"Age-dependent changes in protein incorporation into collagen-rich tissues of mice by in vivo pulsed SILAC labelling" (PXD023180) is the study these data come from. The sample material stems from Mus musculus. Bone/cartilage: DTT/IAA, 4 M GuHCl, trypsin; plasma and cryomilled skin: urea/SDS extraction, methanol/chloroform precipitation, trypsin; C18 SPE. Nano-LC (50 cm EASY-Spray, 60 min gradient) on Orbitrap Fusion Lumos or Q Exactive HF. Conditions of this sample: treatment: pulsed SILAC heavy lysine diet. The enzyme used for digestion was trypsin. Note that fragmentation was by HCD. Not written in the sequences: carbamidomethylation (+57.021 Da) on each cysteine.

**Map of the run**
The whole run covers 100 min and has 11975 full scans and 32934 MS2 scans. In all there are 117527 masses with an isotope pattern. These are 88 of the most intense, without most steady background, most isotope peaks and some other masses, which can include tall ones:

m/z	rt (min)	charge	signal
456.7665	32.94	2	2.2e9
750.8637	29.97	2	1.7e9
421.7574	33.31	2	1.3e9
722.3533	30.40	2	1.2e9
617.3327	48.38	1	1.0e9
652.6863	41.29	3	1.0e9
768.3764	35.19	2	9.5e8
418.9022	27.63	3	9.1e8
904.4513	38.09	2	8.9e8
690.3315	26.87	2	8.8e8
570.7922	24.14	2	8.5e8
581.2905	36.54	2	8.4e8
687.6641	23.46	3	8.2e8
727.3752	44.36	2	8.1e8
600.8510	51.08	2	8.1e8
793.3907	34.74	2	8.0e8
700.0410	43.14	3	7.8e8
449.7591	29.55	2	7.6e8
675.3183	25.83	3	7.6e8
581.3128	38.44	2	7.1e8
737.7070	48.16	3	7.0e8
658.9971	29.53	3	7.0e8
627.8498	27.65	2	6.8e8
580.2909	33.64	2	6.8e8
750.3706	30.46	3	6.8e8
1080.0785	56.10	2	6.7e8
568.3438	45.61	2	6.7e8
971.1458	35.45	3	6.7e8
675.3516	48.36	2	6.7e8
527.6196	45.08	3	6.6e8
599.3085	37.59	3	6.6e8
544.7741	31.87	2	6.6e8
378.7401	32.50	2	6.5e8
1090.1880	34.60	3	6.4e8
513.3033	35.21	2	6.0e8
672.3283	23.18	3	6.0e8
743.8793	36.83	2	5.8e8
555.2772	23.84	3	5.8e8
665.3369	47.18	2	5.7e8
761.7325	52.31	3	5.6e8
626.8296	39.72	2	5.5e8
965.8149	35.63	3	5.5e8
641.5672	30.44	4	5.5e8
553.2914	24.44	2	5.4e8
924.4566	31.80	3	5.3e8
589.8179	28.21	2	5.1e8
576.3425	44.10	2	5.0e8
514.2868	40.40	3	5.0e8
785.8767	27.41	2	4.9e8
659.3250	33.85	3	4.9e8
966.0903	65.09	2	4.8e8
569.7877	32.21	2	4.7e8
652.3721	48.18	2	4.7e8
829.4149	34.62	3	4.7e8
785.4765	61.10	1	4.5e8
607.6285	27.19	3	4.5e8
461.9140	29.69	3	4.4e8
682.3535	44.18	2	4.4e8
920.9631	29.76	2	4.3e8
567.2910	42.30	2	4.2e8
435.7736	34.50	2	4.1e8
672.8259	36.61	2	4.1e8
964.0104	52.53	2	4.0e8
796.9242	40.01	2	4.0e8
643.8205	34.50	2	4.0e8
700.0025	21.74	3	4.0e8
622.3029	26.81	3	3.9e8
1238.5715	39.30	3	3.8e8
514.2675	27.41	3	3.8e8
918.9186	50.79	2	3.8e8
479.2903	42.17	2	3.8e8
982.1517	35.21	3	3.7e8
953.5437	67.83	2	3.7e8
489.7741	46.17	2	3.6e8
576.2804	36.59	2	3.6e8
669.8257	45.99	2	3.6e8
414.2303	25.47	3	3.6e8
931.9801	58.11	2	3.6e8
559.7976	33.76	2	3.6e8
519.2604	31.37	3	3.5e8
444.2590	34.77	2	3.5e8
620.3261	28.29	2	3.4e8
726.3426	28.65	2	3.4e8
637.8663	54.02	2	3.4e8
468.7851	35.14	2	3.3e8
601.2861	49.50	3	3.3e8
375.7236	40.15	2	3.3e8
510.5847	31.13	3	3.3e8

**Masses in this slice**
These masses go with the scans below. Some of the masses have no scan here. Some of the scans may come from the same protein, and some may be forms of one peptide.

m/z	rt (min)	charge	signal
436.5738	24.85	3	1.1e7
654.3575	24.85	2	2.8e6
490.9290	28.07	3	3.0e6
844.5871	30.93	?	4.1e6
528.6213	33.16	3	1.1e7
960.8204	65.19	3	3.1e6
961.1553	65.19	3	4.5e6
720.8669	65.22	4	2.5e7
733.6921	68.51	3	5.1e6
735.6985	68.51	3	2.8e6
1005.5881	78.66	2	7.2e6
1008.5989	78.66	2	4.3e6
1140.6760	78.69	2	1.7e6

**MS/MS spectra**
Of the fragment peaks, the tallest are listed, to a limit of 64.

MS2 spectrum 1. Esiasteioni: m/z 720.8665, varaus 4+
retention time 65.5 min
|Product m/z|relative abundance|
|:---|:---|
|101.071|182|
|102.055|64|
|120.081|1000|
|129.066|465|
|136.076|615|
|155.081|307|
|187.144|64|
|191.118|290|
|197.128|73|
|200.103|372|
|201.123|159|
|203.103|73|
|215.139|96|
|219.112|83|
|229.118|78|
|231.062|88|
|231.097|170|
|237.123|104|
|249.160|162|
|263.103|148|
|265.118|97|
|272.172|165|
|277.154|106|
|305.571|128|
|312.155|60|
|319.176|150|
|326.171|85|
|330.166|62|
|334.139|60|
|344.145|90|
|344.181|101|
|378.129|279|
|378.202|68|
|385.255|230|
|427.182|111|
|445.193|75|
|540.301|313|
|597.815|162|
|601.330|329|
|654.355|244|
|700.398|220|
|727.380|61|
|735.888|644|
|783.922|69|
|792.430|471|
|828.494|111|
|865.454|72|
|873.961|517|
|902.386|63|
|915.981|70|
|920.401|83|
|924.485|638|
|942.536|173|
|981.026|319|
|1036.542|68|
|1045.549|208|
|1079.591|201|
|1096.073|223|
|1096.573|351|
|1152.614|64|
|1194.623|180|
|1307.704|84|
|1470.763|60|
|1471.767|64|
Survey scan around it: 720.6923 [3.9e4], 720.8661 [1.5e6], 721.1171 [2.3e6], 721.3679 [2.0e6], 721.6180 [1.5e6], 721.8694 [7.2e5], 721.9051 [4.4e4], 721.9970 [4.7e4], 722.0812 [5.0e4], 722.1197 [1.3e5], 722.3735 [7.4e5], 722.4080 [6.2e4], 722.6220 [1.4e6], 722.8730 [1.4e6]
Explained peaks: y2 = 272.172; y3 = 385.255; y5 = 601.330; y6 = 700.398; y7 = 828.494; y8 = 942.536; y9 = 1079.591; y9++ = 540.301; y10 = 1194.623; y10++ = 597.815; y11 = 1307.704; y11++ = 654.355; y12 = 1470.763; y12++ = 735.888; y13++ = 792.430; y14++ = 873.961; y15++ = 924.485; y16++ = 981.026; y17++ = 1045.549; y18++ = 1096.073; y19++ = 1152.614; b2 = 129.066; b3 = 200.103; b9 = 920.401; y12-NH3++ = 727.380; y13-NH3++ = 783.922; y14-NH3++ = 865.454; y15-NH3++ = 915.981; y17-H2O++ = 1036.542; b9-H2O = 902.386; a2 = 101.071; int. LT-CO = 187.144; int. AF-CO = 191.118; int. LT-H2O = 197.128; int. DL-CO = 201.123; int. TE-CO = 203.103; int. LT = 215.139; int. AF = 219.112; int. DL = 229.118; int. DD = 231.062; int. TE = 231.097; int. TY-CO = 237.123; int. YL-CO = 249.160; int. FD = 263.103; int. TY = 265.118; int. YL = 277.154; int. DLT-H2O = 312.155; int. LTE-H2O = 326.171; int. DLT = 330.166; int. AFD = 334.139; int. DDL = 344.145; int. LTE = 344.181; int. FDD = 378.129; int. LTY = 378.202; int. DDLT = 445.193; imm. E = 102.055; imm. F = 120.081; imm. Y = 136.076; y18++ M+1 = 1096.573; y12 M+1 = 1471.767
Rank 1: AGAFDDLTELTYLYLDHNKVSELPR
Probability correct: 99%
Protein: Chondroadherin (Chad, O55226)

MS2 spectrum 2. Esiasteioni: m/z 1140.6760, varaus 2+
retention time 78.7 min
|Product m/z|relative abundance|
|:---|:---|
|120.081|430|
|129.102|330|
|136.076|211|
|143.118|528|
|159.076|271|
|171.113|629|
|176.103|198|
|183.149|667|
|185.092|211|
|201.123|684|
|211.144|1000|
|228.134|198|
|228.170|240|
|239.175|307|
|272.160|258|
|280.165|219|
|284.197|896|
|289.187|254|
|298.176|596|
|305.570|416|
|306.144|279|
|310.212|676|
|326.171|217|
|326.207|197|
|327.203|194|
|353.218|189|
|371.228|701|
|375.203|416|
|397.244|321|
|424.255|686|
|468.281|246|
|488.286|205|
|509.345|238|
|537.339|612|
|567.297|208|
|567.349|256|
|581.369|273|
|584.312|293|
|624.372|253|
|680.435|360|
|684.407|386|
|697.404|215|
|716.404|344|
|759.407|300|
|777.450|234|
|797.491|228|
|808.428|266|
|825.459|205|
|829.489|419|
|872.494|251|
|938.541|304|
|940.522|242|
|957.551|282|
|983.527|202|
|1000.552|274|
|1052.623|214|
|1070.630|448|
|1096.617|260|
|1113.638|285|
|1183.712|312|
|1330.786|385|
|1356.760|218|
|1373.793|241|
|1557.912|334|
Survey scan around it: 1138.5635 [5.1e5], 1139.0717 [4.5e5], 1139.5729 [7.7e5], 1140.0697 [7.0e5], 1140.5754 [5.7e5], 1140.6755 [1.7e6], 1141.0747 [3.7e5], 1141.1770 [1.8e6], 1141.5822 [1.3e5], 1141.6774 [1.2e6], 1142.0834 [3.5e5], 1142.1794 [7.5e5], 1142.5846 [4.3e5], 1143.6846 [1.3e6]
Explained peaks: y1 = 176.103; y2 = 289.187; y6 = 759.407; y7 = 872.494; y8 = 1000.552; y9 = 1113.638; y11 = 1373.793; b2 = 171.113; b3 = 284.197; b4 = 371.228; b5 = 468.281; b6 = 581.369; b7 = 680.435; y1-NH3 = 159.076; y2-NH3 = 272.160; y8-NH3 = 983.527; y9-NH3 = 1096.617; y11-NH3 = 1356.760; b4-H2O = 353.218; b8-NH3 = 777.450; a2 = 143.118; int. LSP-H2O = 280.165; int. LSP = 298.176; int. PLV = 310.212; int. LVN = 327.203; int. NLF = 375.203; int. SPLV = 397.244; int. PLVN = 424.255; int. NLFI = 488.286; int. PLVNL = 537.339; int. PLVNLF = 684.407; imm. F = 120.081
Rank 1: GLLSPLVNLFILQLNNNKIR(+0.98)
Probability correct: 90%
Protein: Chondroadherin (Chad, O55226)

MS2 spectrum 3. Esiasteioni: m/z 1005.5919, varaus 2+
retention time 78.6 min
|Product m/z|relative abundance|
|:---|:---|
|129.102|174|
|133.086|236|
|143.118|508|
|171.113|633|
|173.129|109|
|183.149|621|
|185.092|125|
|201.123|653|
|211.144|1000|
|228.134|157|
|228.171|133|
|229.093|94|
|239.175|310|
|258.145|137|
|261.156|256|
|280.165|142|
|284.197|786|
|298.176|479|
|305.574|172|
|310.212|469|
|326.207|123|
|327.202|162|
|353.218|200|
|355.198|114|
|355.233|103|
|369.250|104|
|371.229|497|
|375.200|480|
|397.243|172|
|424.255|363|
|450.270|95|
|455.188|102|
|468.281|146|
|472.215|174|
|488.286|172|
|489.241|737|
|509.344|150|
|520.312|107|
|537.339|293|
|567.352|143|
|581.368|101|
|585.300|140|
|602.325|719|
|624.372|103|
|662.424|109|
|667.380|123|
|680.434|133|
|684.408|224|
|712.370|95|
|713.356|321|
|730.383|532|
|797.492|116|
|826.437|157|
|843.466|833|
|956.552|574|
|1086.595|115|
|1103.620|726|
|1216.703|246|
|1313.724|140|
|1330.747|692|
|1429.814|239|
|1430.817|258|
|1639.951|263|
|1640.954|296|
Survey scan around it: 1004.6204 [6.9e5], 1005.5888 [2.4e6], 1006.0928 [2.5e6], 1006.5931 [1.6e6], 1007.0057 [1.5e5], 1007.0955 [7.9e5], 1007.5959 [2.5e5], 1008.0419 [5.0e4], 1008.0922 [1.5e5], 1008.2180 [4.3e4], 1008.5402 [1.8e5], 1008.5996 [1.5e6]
Relative to scan 2, the neutral mass is about 270.17 Da lighter. Recurring here: that scan's b2, b3, b4, b5, b6 and b7. Moved by the same mass: that scan's y6 to 489.241 (y4 here), y7 to 602.325 (y5 here), y8 to 730.383 (y6 here), y9 to 843.466 (y7 here), y11 to 1103.620 (y9 here).
Explained peaks: y2 = 261.156; y3 = 375.200; y4 = 489.241; y5 = 602.325; y6 = 730.383; y7 = 843.466; y8 = 956.552; y9 = 1103.620; y10 = 1216.703; y11 = 1330.747; y12 = 1429.814; y14 = 1639.951; b2 = 171.113; b3 = 284.197; b4 = 371.229; b5 = 468.281; b6 = 581.368; b7 = 680.434; y1-H2O = 129.102; y4-NH3 = 472.215; y5-NH3 = 585.300; y6-NH3 = 713.356; y7-NH3 = 826.437; y9-NH3 = 1086.595; y11-NH3 = 1313.724; b4-H2O = 353.218; b5-H2O = 450.270; b7-H2O = 662.424; a2 = 143.118; int. LS-CO = 173.129; int. PL-CO = 183.149; int. SP = 185.092; int. LS = 201.123; int. PL = 211.144; int. NL = 228.134; int. NN = 229.093; int. LSP-H2O = 280.165; int. LSP = 298.176; int. PLV = 310.212; int. LVN = 327.202; int. ILQ = 355.233; int. SPLV = 397.243; int. PLVN = 424.255; int. NLFI = 488.286; int. PLVNL = 537.339; int. PLVNLF = 684.408; y12 M+1 = 1430.817; y14 M+1 = 1640.954
Rank 1: GLLSPLVNLFILQLNNNK
Probability correct: 99%
Protein: Chondroadherin (Chad, O55226)

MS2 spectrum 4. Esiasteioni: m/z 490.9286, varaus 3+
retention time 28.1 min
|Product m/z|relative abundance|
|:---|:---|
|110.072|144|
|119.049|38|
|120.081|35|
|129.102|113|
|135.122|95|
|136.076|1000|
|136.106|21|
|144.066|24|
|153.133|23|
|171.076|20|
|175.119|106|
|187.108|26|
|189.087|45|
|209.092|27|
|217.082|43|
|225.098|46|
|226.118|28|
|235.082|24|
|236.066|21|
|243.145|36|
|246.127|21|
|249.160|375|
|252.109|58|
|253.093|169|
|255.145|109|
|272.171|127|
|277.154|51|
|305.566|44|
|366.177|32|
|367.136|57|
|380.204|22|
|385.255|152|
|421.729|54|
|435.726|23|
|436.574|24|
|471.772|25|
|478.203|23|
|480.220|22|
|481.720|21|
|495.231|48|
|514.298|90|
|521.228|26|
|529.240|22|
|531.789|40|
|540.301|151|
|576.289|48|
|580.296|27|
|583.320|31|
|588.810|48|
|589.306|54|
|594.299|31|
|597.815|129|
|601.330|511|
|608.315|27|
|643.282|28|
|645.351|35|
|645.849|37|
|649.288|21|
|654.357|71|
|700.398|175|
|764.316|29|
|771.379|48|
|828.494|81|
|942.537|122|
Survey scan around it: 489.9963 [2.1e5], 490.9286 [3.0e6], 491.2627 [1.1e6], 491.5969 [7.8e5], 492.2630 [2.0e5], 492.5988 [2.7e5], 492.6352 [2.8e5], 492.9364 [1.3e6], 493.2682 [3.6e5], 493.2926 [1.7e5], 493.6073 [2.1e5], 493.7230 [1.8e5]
Relative to scan 1, this peptide measures about 1409.67 Da lighter. The peaks in common include that scan's y3, y5, y6, y7, y8, y9++, y10++ and y11++.
Explained peaks: y1 = 175.119; y2 = 272.171; y3 = 385.255; y4 = 514.298; y5 = 601.330; y6 = 700.398; y7 = 828.494; y8 = 942.537; y8++ = 471.772; y9++ = 540.301; y10++ = 597.815; y11++ = 654.357; y11+++ = 436.574; b2 = 277.154; b4 = 529.240; b5 = 643.282; b6 = 771.379; b7++ = 435.726; y2-NH3 = 255.145; y5-H2O = 583.320; y9-NH3++ = 531.789; y10-H2O++ = 588.810; y10-NH3++ = 589.306; y11-H2O++ = 645.351; y11-NH3++ = 645.849; a2 = 249.160; int. VS = 187.108; int. SE-CO = 189.087; int. SE = 217.082; int. DH-CO = 225.098; int. NK = 243.145; int. HN = 252.109; int. DH = 253.093; int. LDH = 366.177; int. DHN = 367.136; int. HNK = 380.204; int. LDHN = 480.220; int. DHNK = 495.231; imm. H = 110.072; imm. Y = 136.076
Rank 1: YLDHNKVSELPR
Probability correct: 99%
Protein: Chondroadherin (Chad, O55226)

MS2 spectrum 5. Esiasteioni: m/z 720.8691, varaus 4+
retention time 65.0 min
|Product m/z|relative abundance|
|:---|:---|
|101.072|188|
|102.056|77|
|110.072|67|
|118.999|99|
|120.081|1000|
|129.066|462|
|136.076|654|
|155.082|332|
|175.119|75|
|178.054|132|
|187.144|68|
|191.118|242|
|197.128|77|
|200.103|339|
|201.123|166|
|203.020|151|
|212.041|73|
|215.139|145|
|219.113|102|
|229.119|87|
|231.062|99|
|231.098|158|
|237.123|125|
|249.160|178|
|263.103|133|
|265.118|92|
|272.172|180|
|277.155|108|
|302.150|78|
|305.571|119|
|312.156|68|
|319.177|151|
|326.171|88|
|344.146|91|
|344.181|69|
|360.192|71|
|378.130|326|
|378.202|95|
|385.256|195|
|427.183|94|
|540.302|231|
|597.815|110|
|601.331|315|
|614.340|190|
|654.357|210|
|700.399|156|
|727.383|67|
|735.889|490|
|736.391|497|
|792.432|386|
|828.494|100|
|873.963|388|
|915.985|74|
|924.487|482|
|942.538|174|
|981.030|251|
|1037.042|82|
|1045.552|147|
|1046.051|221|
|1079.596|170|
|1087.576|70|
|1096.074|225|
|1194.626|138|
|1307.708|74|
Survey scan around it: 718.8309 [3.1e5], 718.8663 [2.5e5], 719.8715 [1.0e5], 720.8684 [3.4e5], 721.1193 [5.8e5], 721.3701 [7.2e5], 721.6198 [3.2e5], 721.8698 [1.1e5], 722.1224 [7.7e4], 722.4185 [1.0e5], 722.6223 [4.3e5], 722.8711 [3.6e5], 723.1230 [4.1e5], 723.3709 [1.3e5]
The same precursor as scan 1 and at about the same time. Shared peaks include that scan's y11++, y12++, y13++, y14++, y15++, y16++, y17++ and y18++.
Explained peaks: y1 = 175.119; y2 = 272.172; y3 = 385.256; y5 = 601.331; y6 = 700.399; y7 = 828.494; y8 = 942.538; y9 = 1079.596; y9++ = 540.302; y10 = 1194.626; y10++ = 597.815; y11 = 1307.708; y11++ = 654.357; y12++ = 735.889; y13++ = 792.432; y14++ = 873.963; y15++ = 924.487; y16++ = 981.030; y17++ = 1045.552; y18++ = 1096.074; b2 = 129.066; b3 = 200.103; y12-NH3++ = 727.383; y17-NH3++ = 1037.042; a2 = 101.072; int. LT-CO = 187.144; int. AF-CO = 191.118; int. LT-H2O = 197.128; int. DL-CO = 201.123; int. LT = 215.139; int. AF = 219.113; int. DL = 229.119; int. DD = 231.062; int. TE = 231.098; int. TY-CO = 237.123; int. YL-CO = 249.160; int. FD = 263.103; int. TY = 265.118; int. YL = 277.155; int. LTE-H2O = 326.171; int. DDL = 344.146; int. LTE = 344.181; int. LTY-H2O = 360.192; int. FDD = 378.130; int. LTY = 378.202; imm. E = 102.056; imm. H = 110.072; imm. F = 120.081; imm. Y = 136.076; y12++ M+1 = 736.391; y17++ M+1 = 1046.051
Rank 1: AGAFDDLTELTYLYLDHNKVSELPR
Probability correct: 99%
Protein: Chondroadherin (Chad, O55226)

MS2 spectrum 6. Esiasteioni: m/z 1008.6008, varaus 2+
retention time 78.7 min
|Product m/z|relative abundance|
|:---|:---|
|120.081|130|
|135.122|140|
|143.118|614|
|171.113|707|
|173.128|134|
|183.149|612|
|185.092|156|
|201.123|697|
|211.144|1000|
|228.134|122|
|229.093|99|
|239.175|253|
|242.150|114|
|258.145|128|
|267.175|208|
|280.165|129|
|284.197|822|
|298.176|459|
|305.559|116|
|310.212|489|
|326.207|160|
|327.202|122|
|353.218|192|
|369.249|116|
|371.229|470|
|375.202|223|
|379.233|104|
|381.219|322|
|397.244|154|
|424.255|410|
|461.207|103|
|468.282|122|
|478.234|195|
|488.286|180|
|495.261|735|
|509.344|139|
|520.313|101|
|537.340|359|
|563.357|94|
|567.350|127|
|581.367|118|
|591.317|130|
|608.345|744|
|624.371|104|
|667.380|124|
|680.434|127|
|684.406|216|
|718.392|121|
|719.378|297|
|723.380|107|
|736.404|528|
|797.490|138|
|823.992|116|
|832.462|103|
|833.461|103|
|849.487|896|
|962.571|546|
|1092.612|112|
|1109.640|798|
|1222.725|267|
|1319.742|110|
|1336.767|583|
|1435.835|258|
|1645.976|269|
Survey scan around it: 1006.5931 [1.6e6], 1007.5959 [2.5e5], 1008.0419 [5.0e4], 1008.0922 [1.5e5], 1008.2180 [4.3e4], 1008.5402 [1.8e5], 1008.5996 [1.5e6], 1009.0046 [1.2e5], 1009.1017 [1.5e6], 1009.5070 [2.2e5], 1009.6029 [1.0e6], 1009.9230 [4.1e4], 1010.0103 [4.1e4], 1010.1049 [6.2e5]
Against scan 3, this peptide measures about 6.02 Da heavier. Shared peaks include scan 3's b2, b3, b4, b5, b6 and b7. Moved by the same mass: scan 3's y2 to 267.175, y3 to 381.219, y4 to 495.261, y5 to 608.345, y6 to 736.404.
Explained peaks: y2 = 267.175; y3 = 381.219; y4 = 495.261; y5 = 608.345; y6 = 736.404; y7 = 849.487; y8 = 962.571; y9 = 1109.640; y10 = 1222.725; y11 = 1336.767; y12 = 1435.835; y14 = 1645.976; b2 = 171.113; b3 = 284.197; b4 = 371.229; b5 = 468.282; b6 = 581.367; b7 = 680.434; y1-H2O = 135.122; y4-NH3 = 478.234; y5-NH3 = 591.317; y6-NH3 = 719.378; y7-NH3 = 832.462; y9-NH3 = 1092.612; y11-NH3 = 1319.742; b4-H2O = 353.218; b6-H2O = 563.357; a2 = 143.118; int. LS-CO = 173.128; int. PL-CO = 183.149; int. SP = 185.092; int. LS = 201.123; int. PL = 211.144; int. NL = 228.134; int. NN = 229.093; int. LQ = 242.150; int. LSP-H2O = 280.165; int. LSP = 298.176; int. PLV = 310.212; int. LVN = 327.202; int. NLF = 375.202; int. SPLV = 397.244; int. PLVN = 424.255; int. NLFI = 488.286; int. PLVNL = 537.340; int. PLVNLF = 684.406; imm. F = 120.081; y7-NH3 M+1 = 833.461
Rank 1: GLLSPLVNLFILQLNNNK(+6.02)
Probability correct: 99%
Protein: Chondroadherin (Chad, O55226)

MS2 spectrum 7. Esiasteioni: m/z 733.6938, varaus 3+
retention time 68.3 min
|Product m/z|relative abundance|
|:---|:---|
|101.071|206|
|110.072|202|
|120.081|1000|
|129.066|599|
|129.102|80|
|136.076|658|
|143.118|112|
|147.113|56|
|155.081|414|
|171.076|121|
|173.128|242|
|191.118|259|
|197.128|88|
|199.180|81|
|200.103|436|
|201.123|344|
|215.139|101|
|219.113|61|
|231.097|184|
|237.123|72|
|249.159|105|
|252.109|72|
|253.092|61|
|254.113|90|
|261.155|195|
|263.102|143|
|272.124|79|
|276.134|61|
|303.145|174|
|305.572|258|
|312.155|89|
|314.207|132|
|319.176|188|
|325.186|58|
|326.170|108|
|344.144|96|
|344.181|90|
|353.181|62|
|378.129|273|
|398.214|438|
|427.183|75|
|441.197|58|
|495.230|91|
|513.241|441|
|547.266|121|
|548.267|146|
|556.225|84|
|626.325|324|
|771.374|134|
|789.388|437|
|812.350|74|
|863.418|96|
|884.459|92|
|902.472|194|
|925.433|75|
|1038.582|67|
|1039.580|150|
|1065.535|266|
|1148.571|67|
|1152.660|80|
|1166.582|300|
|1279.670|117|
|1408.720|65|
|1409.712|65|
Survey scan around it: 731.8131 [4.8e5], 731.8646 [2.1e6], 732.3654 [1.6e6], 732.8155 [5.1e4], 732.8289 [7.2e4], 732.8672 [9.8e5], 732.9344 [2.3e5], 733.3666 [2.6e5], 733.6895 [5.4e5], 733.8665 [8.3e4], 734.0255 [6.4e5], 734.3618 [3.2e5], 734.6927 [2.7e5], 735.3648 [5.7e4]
Compared with scan 1, the neutral mass is about 681.38 Da lighter. Shared peaks include scan 1's b2 and b3. Moved by the same mass: scan 1's y7 to 147.113 (y1 here), y8 to 261.155 (y2 here), y9 to 398.214 (y3 here), y10 to 513.241 (y4 here), y11 to 626.325 (y5 here).
Explained peaks: y1 = 147.113; y2 = 261.155; y3 = 398.214; y4 = 513.241; y5 = 626.325; y6 = 789.388; y7 = 902.472; y8 = 1065.535; y9 = 1166.582; y10 = 1279.670; y11 = 1408.720; b2 = 129.066; b3 = 200.103; y1-H2O = 129.102; y4-H2O = 495.230; y6-H2O = 771.374; y7-H2O = 884.459; y9-H2O = 1148.571; a2 = 101.071; int. AF-CO = 191.118; int. LT-H2O = 197.128; int. LT = 215.139; int. AF = 219.113; int. TE = 231.097; int. HN = 252.109; int. DH = 253.092; int. FD = 263.102; int. GAF = 276.134; int. LTE-H2O = 326.170; int. DDL = 344.144; int. LTE = 344.181; int. FDD = 378.129; imm. H = 110.072; imm. F = 120.081; imm. Y = 136.076; y11 M+1 = 1409.712
Rank 1: AGAFDDLTELTYLYLDHNK
Probability correct: 99%
Protein: Chondroadherin (Chad, O55226)

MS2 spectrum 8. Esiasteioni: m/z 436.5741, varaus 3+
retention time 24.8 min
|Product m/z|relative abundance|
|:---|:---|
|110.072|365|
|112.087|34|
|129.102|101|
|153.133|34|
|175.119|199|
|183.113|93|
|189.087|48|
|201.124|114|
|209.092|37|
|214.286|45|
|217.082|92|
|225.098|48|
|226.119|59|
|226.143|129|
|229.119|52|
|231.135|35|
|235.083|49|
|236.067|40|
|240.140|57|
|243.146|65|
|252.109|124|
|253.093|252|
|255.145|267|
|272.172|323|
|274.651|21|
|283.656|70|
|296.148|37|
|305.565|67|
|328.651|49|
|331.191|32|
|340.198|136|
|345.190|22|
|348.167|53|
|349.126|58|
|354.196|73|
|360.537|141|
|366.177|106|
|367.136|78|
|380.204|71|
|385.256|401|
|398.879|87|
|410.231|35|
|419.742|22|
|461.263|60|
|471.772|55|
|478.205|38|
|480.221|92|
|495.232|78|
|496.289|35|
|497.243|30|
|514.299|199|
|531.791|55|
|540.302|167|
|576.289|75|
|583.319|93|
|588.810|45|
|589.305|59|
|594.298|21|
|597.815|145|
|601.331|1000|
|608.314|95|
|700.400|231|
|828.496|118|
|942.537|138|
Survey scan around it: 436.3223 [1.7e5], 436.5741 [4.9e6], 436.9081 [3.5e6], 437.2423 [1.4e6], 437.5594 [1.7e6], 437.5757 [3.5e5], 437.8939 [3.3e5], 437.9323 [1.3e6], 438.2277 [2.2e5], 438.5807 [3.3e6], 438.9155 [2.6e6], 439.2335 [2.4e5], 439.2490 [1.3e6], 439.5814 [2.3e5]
Compared with scan 4, this peptide measures about 163.06 Da lighter. Shared peaks include scan 4's y4, y5, y6, y7, y8, y8++, y9++ and y10++. Shifted by that mass, divided by the ion's charge: that scan's b4 to 366.177 (b3 here), b5 to 480.221 (b4 here), b6 to 608.314 (b5 here), b7++ to 354.196 (b6++ here).
Explained peaks: y1 = 175.119; y2 = 272.172; y3 = 385.256; y4 = 514.299; y5 = 601.331; y6 = 700.400; y7 = 828.496; y8 = 942.537; y8++ = 471.772; y9++ = 540.302; y9+++ = 360.537; y10++ = 597.815; y10+++ = 398.879; b2 = 229.119; b3 = 366.177; b4 = 480.221; b5 = 608.314; b6++ = 354.196; y2-NH3 = 255.145; y4-H2O = 496.289; y5-H2O = 583.319; y9-NH3++ = 531.791; y10-H2O++ = 588.810; y10-NH3++ = 589.305; b3-H2O = 348.167; b5-NH3++ = 296.148; b6-H2O++ = 345.190; a2 = 201.124; int. SE-CO = 189.087; int. SE = 217.082; int. DH-CO = 225.098; int. NK = 243.146; int. HN = 252.109; int. DH = 253.093; int. DHN = 367.136; int. HNK = 380.204; int. DHNK = 495.232; imm. H = 110.072; imm. R-NH3 = 112.087
Rank 1: LDHNKVSELPR
Probability correct: 99%
Protein: Chondroadherin (Chad, O55226)

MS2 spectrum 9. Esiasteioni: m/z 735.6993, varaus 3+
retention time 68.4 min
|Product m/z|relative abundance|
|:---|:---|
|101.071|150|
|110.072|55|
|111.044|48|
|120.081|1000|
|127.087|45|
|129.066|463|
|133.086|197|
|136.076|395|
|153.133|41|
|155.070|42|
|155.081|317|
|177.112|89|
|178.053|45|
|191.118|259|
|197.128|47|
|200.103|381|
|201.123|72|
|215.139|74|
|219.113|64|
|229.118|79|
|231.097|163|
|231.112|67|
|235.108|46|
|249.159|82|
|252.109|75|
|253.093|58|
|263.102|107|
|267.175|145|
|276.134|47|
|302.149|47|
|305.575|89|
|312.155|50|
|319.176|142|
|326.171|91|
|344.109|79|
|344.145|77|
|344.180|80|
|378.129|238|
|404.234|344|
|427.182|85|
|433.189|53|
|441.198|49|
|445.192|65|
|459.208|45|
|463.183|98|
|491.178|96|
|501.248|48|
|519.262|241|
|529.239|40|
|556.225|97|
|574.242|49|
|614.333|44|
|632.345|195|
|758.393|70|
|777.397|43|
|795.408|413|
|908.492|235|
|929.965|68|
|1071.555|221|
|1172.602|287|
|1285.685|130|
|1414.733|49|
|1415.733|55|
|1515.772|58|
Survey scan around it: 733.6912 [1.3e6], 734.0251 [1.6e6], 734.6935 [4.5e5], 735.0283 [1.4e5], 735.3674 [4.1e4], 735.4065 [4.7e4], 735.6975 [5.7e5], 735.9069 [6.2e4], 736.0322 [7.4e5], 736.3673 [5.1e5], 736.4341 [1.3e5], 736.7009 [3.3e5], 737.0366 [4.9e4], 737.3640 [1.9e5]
Compared with scan 7, this peptide measures about 6.02 Da heavier. The peaks in common include scan 7's b2 and b3. Shifted by that mass: that scan's y1 to 153.133, y2 to 267.175, y3 to 404.234, y4 to 519.262, y5 to 632.345.
Explained peaks: y1 = 153.133; y2 = 267.175; y3 = 404.234; y4 = 519.262; y5 = 632.345; y6 = 795.408; y7 = 908.492; y8 = 1071.555; y9 = 1172.602; y10 = 1285.685; y11 = 1414.733; y12 = 1515.772; y12++ = 758.393; y15++ = 929.965; b2 = 129.066; b3 = 200.103; y4-H2O = 501.248; y5-H2O = 614.333; y6-H2O = 777.397; a2 = 101.071; int. AF-CO = 191.118; int. LT-H2O = 197.128; int. DL-CO = 201.123; int. LT = 215.139; int. AF = 219.113; int. DL = 229.118; int. TE = 231.097; int. FD-CO = 235.108; int. HN = 252.109; int. DH = 253.093; int. FD = 263.102; int. GAF = 276.134; int. LTE-H2O = 326.171; int. DDL = 344.145; int. LTE = 344.180; int. FDD = 378.129; int. DDLT = 445.192; int. DLTE = 459.208; int. YLDH = 529.239; imm. H = 110.072; imm. F = 120.081; imm. Y = 136.076; y11 M+1 = 1415.733
Rank 1: AGAFDDLTELTYLYLDHNK(+6.02)
Probability correct: 99%
Protein: Chondroadherin (Chad, O55226)

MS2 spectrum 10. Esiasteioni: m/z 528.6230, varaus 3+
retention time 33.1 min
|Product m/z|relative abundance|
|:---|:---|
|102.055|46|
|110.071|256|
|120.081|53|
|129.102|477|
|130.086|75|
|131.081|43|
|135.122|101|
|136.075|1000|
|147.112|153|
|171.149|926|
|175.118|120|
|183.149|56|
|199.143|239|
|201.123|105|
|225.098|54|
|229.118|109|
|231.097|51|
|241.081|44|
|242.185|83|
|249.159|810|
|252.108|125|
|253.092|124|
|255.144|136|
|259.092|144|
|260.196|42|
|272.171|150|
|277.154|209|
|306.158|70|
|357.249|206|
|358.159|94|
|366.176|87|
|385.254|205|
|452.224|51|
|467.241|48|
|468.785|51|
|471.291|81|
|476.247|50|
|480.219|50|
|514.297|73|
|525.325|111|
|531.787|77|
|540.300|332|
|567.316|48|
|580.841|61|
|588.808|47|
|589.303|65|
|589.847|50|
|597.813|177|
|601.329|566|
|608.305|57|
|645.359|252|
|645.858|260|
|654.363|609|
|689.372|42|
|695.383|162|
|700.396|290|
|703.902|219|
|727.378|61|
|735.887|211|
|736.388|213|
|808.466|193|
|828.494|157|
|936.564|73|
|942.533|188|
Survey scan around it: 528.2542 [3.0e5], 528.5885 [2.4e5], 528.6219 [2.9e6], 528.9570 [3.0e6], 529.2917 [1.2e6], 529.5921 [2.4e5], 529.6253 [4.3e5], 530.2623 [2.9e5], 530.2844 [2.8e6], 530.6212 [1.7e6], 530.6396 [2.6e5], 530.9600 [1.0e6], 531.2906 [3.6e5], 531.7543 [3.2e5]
Relative to scan 4, the neutral mass is about 113.08 Da heavier. Shared peaks include scan 4's y3, y4, y5, y6, y7, y8, y9++ and y10++.
Explained peaks: y1 = 175.118; y2 = 272.171; y3 = 385.254; y4 = 514.297; y5 = 601.329; y6 = 700.396; y7 = 828.494; y8 = 942.533; y9++ = 540.300; y10++ = 597.813; y12++ = 735.887; b2 = 277.154; y2-NH3 = 255.144; y9-NH3++ = 531.787; y10-H2O++ = 588.808; y10-NH3++ = 589.303; y12-NH3++ = 727.378; a2 = 249.159; int. LD-CO = 201.123; int. DH-CO = 225.098; int. LD = 229.118; int. HN = 252.108; int. DH = 253.092; int. LDH = 366.176; int. LDHN = 480.219; imm. E = 102.055; imm. H = 110.071; imm. Y = 136.075; y12++ M+1 = 736.388
Rank 1: LYLDHNKVSELPR
Probability correct: 99%
Protein: Chondroadherin (Chad, O55226)

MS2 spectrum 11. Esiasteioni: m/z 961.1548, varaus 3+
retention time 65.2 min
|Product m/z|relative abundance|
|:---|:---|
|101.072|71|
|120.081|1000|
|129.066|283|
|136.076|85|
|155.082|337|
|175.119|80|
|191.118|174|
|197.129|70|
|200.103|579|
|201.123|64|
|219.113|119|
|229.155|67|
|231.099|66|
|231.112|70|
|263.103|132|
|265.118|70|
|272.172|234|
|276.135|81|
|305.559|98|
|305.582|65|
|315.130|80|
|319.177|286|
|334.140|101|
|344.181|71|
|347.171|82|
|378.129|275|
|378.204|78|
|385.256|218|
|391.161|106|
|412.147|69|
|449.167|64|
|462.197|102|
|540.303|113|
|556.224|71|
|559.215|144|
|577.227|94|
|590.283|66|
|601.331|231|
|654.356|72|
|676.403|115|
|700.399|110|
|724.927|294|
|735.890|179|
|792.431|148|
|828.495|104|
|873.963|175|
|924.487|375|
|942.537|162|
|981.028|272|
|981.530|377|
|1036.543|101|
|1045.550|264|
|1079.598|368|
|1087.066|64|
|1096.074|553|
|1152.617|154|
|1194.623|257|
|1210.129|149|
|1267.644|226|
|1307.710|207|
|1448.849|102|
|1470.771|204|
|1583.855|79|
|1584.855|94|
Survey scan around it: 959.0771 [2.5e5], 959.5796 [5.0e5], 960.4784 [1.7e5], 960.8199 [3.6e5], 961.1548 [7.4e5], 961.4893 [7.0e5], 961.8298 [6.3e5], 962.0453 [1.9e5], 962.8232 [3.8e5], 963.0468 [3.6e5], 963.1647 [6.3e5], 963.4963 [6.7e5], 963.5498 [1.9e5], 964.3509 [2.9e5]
Explained peaks: y1 = 175.119; y2 = 272.172; y3 = 385.256; y5 = 601.331; y6 = 700.399; y7 = 828.495; y8 = 942.537; y9 = 1079.598; y9++ = 540.303; y10 = 1194.623; y11 = 1307.710; y11++ = 654.356; y12 = 1470.771; y12++ = 735.890; y13 = 1583.855; y13++ = 792.431; y14++ = 873.963; y15++ = 924.487; y16++ = 981.028; y17++ = 1045.550; y18++ = 1096.074; y19++ = 1152.617; y20++ = 1210.129; y21++ = 1267.644; b2 = 129.066; b3 = 200.103; b4 = 347.171; b5 = 462.197; b6 = 577.227; y17-H2O++ = 1036.543; y18-H2O++ = 1087.066; b6-H2O = 559.215; a2 = 101.072; a4 = 319.177; int. AF-CO = 191.118; int. AF = 219.113; int. TE = 231.099; int. FD = 263.103; int. TY = 265.118; int. GAF = 276.135; int. AFD = 334.140; int. LTE = 344.181; int. FDD = 378.129; int. LTY = 378.204; int. GAFD = 391.161; int. AFDD = 449.167; imm. F = 120.081; imm. Y = 136.076; y16++ M+1 = 981.530; y13 M+1 = 1584.855
Rank 1: AGAFDDLTELTYLYLDHNKVSELPR isolated at M+1
Probability correct: 99%
Protein: Chondroadherin (Chad, O55226)

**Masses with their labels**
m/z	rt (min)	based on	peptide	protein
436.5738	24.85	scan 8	LDHNKVSELPR	Chad
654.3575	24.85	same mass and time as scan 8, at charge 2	LDHNKVSELPR	Chad
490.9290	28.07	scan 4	YLDHNKVSELPR	Chad
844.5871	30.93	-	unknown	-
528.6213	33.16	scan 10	LYLDHNKVSELPR	Chad
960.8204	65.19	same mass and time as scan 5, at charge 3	AGAFDDLTELTYLYLDHNKVSELPR	Chad
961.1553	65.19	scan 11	AGAFDDLTELTYLYLDHNKVSELPR isolated at M+1	Chad
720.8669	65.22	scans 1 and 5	AGAFDDLTELTYLYLDHNKVSELPR	Chad
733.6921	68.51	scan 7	AGAFDDLTELTYLYLDHNK	Chad
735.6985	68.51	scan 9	AGAFDDLTELTYLYLDHNK(+6.02)	Chad
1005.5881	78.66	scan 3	GLLSPLVNLFILQLNNNK	Chad
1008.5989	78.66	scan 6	GLLSPLVNLFILQLNNNK(+6.02)	Chad
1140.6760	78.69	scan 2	GLLSPLVNLFILQLNNNKIR(+0.98)	Chad

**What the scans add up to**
- Scans 1, 2, 3, 4, 5, 6, 7, 8, 9, 10 and 11: 7 peptides of Chondroadherin (Chad, O55226). These scans cover residues 115-159 of its 358 residues.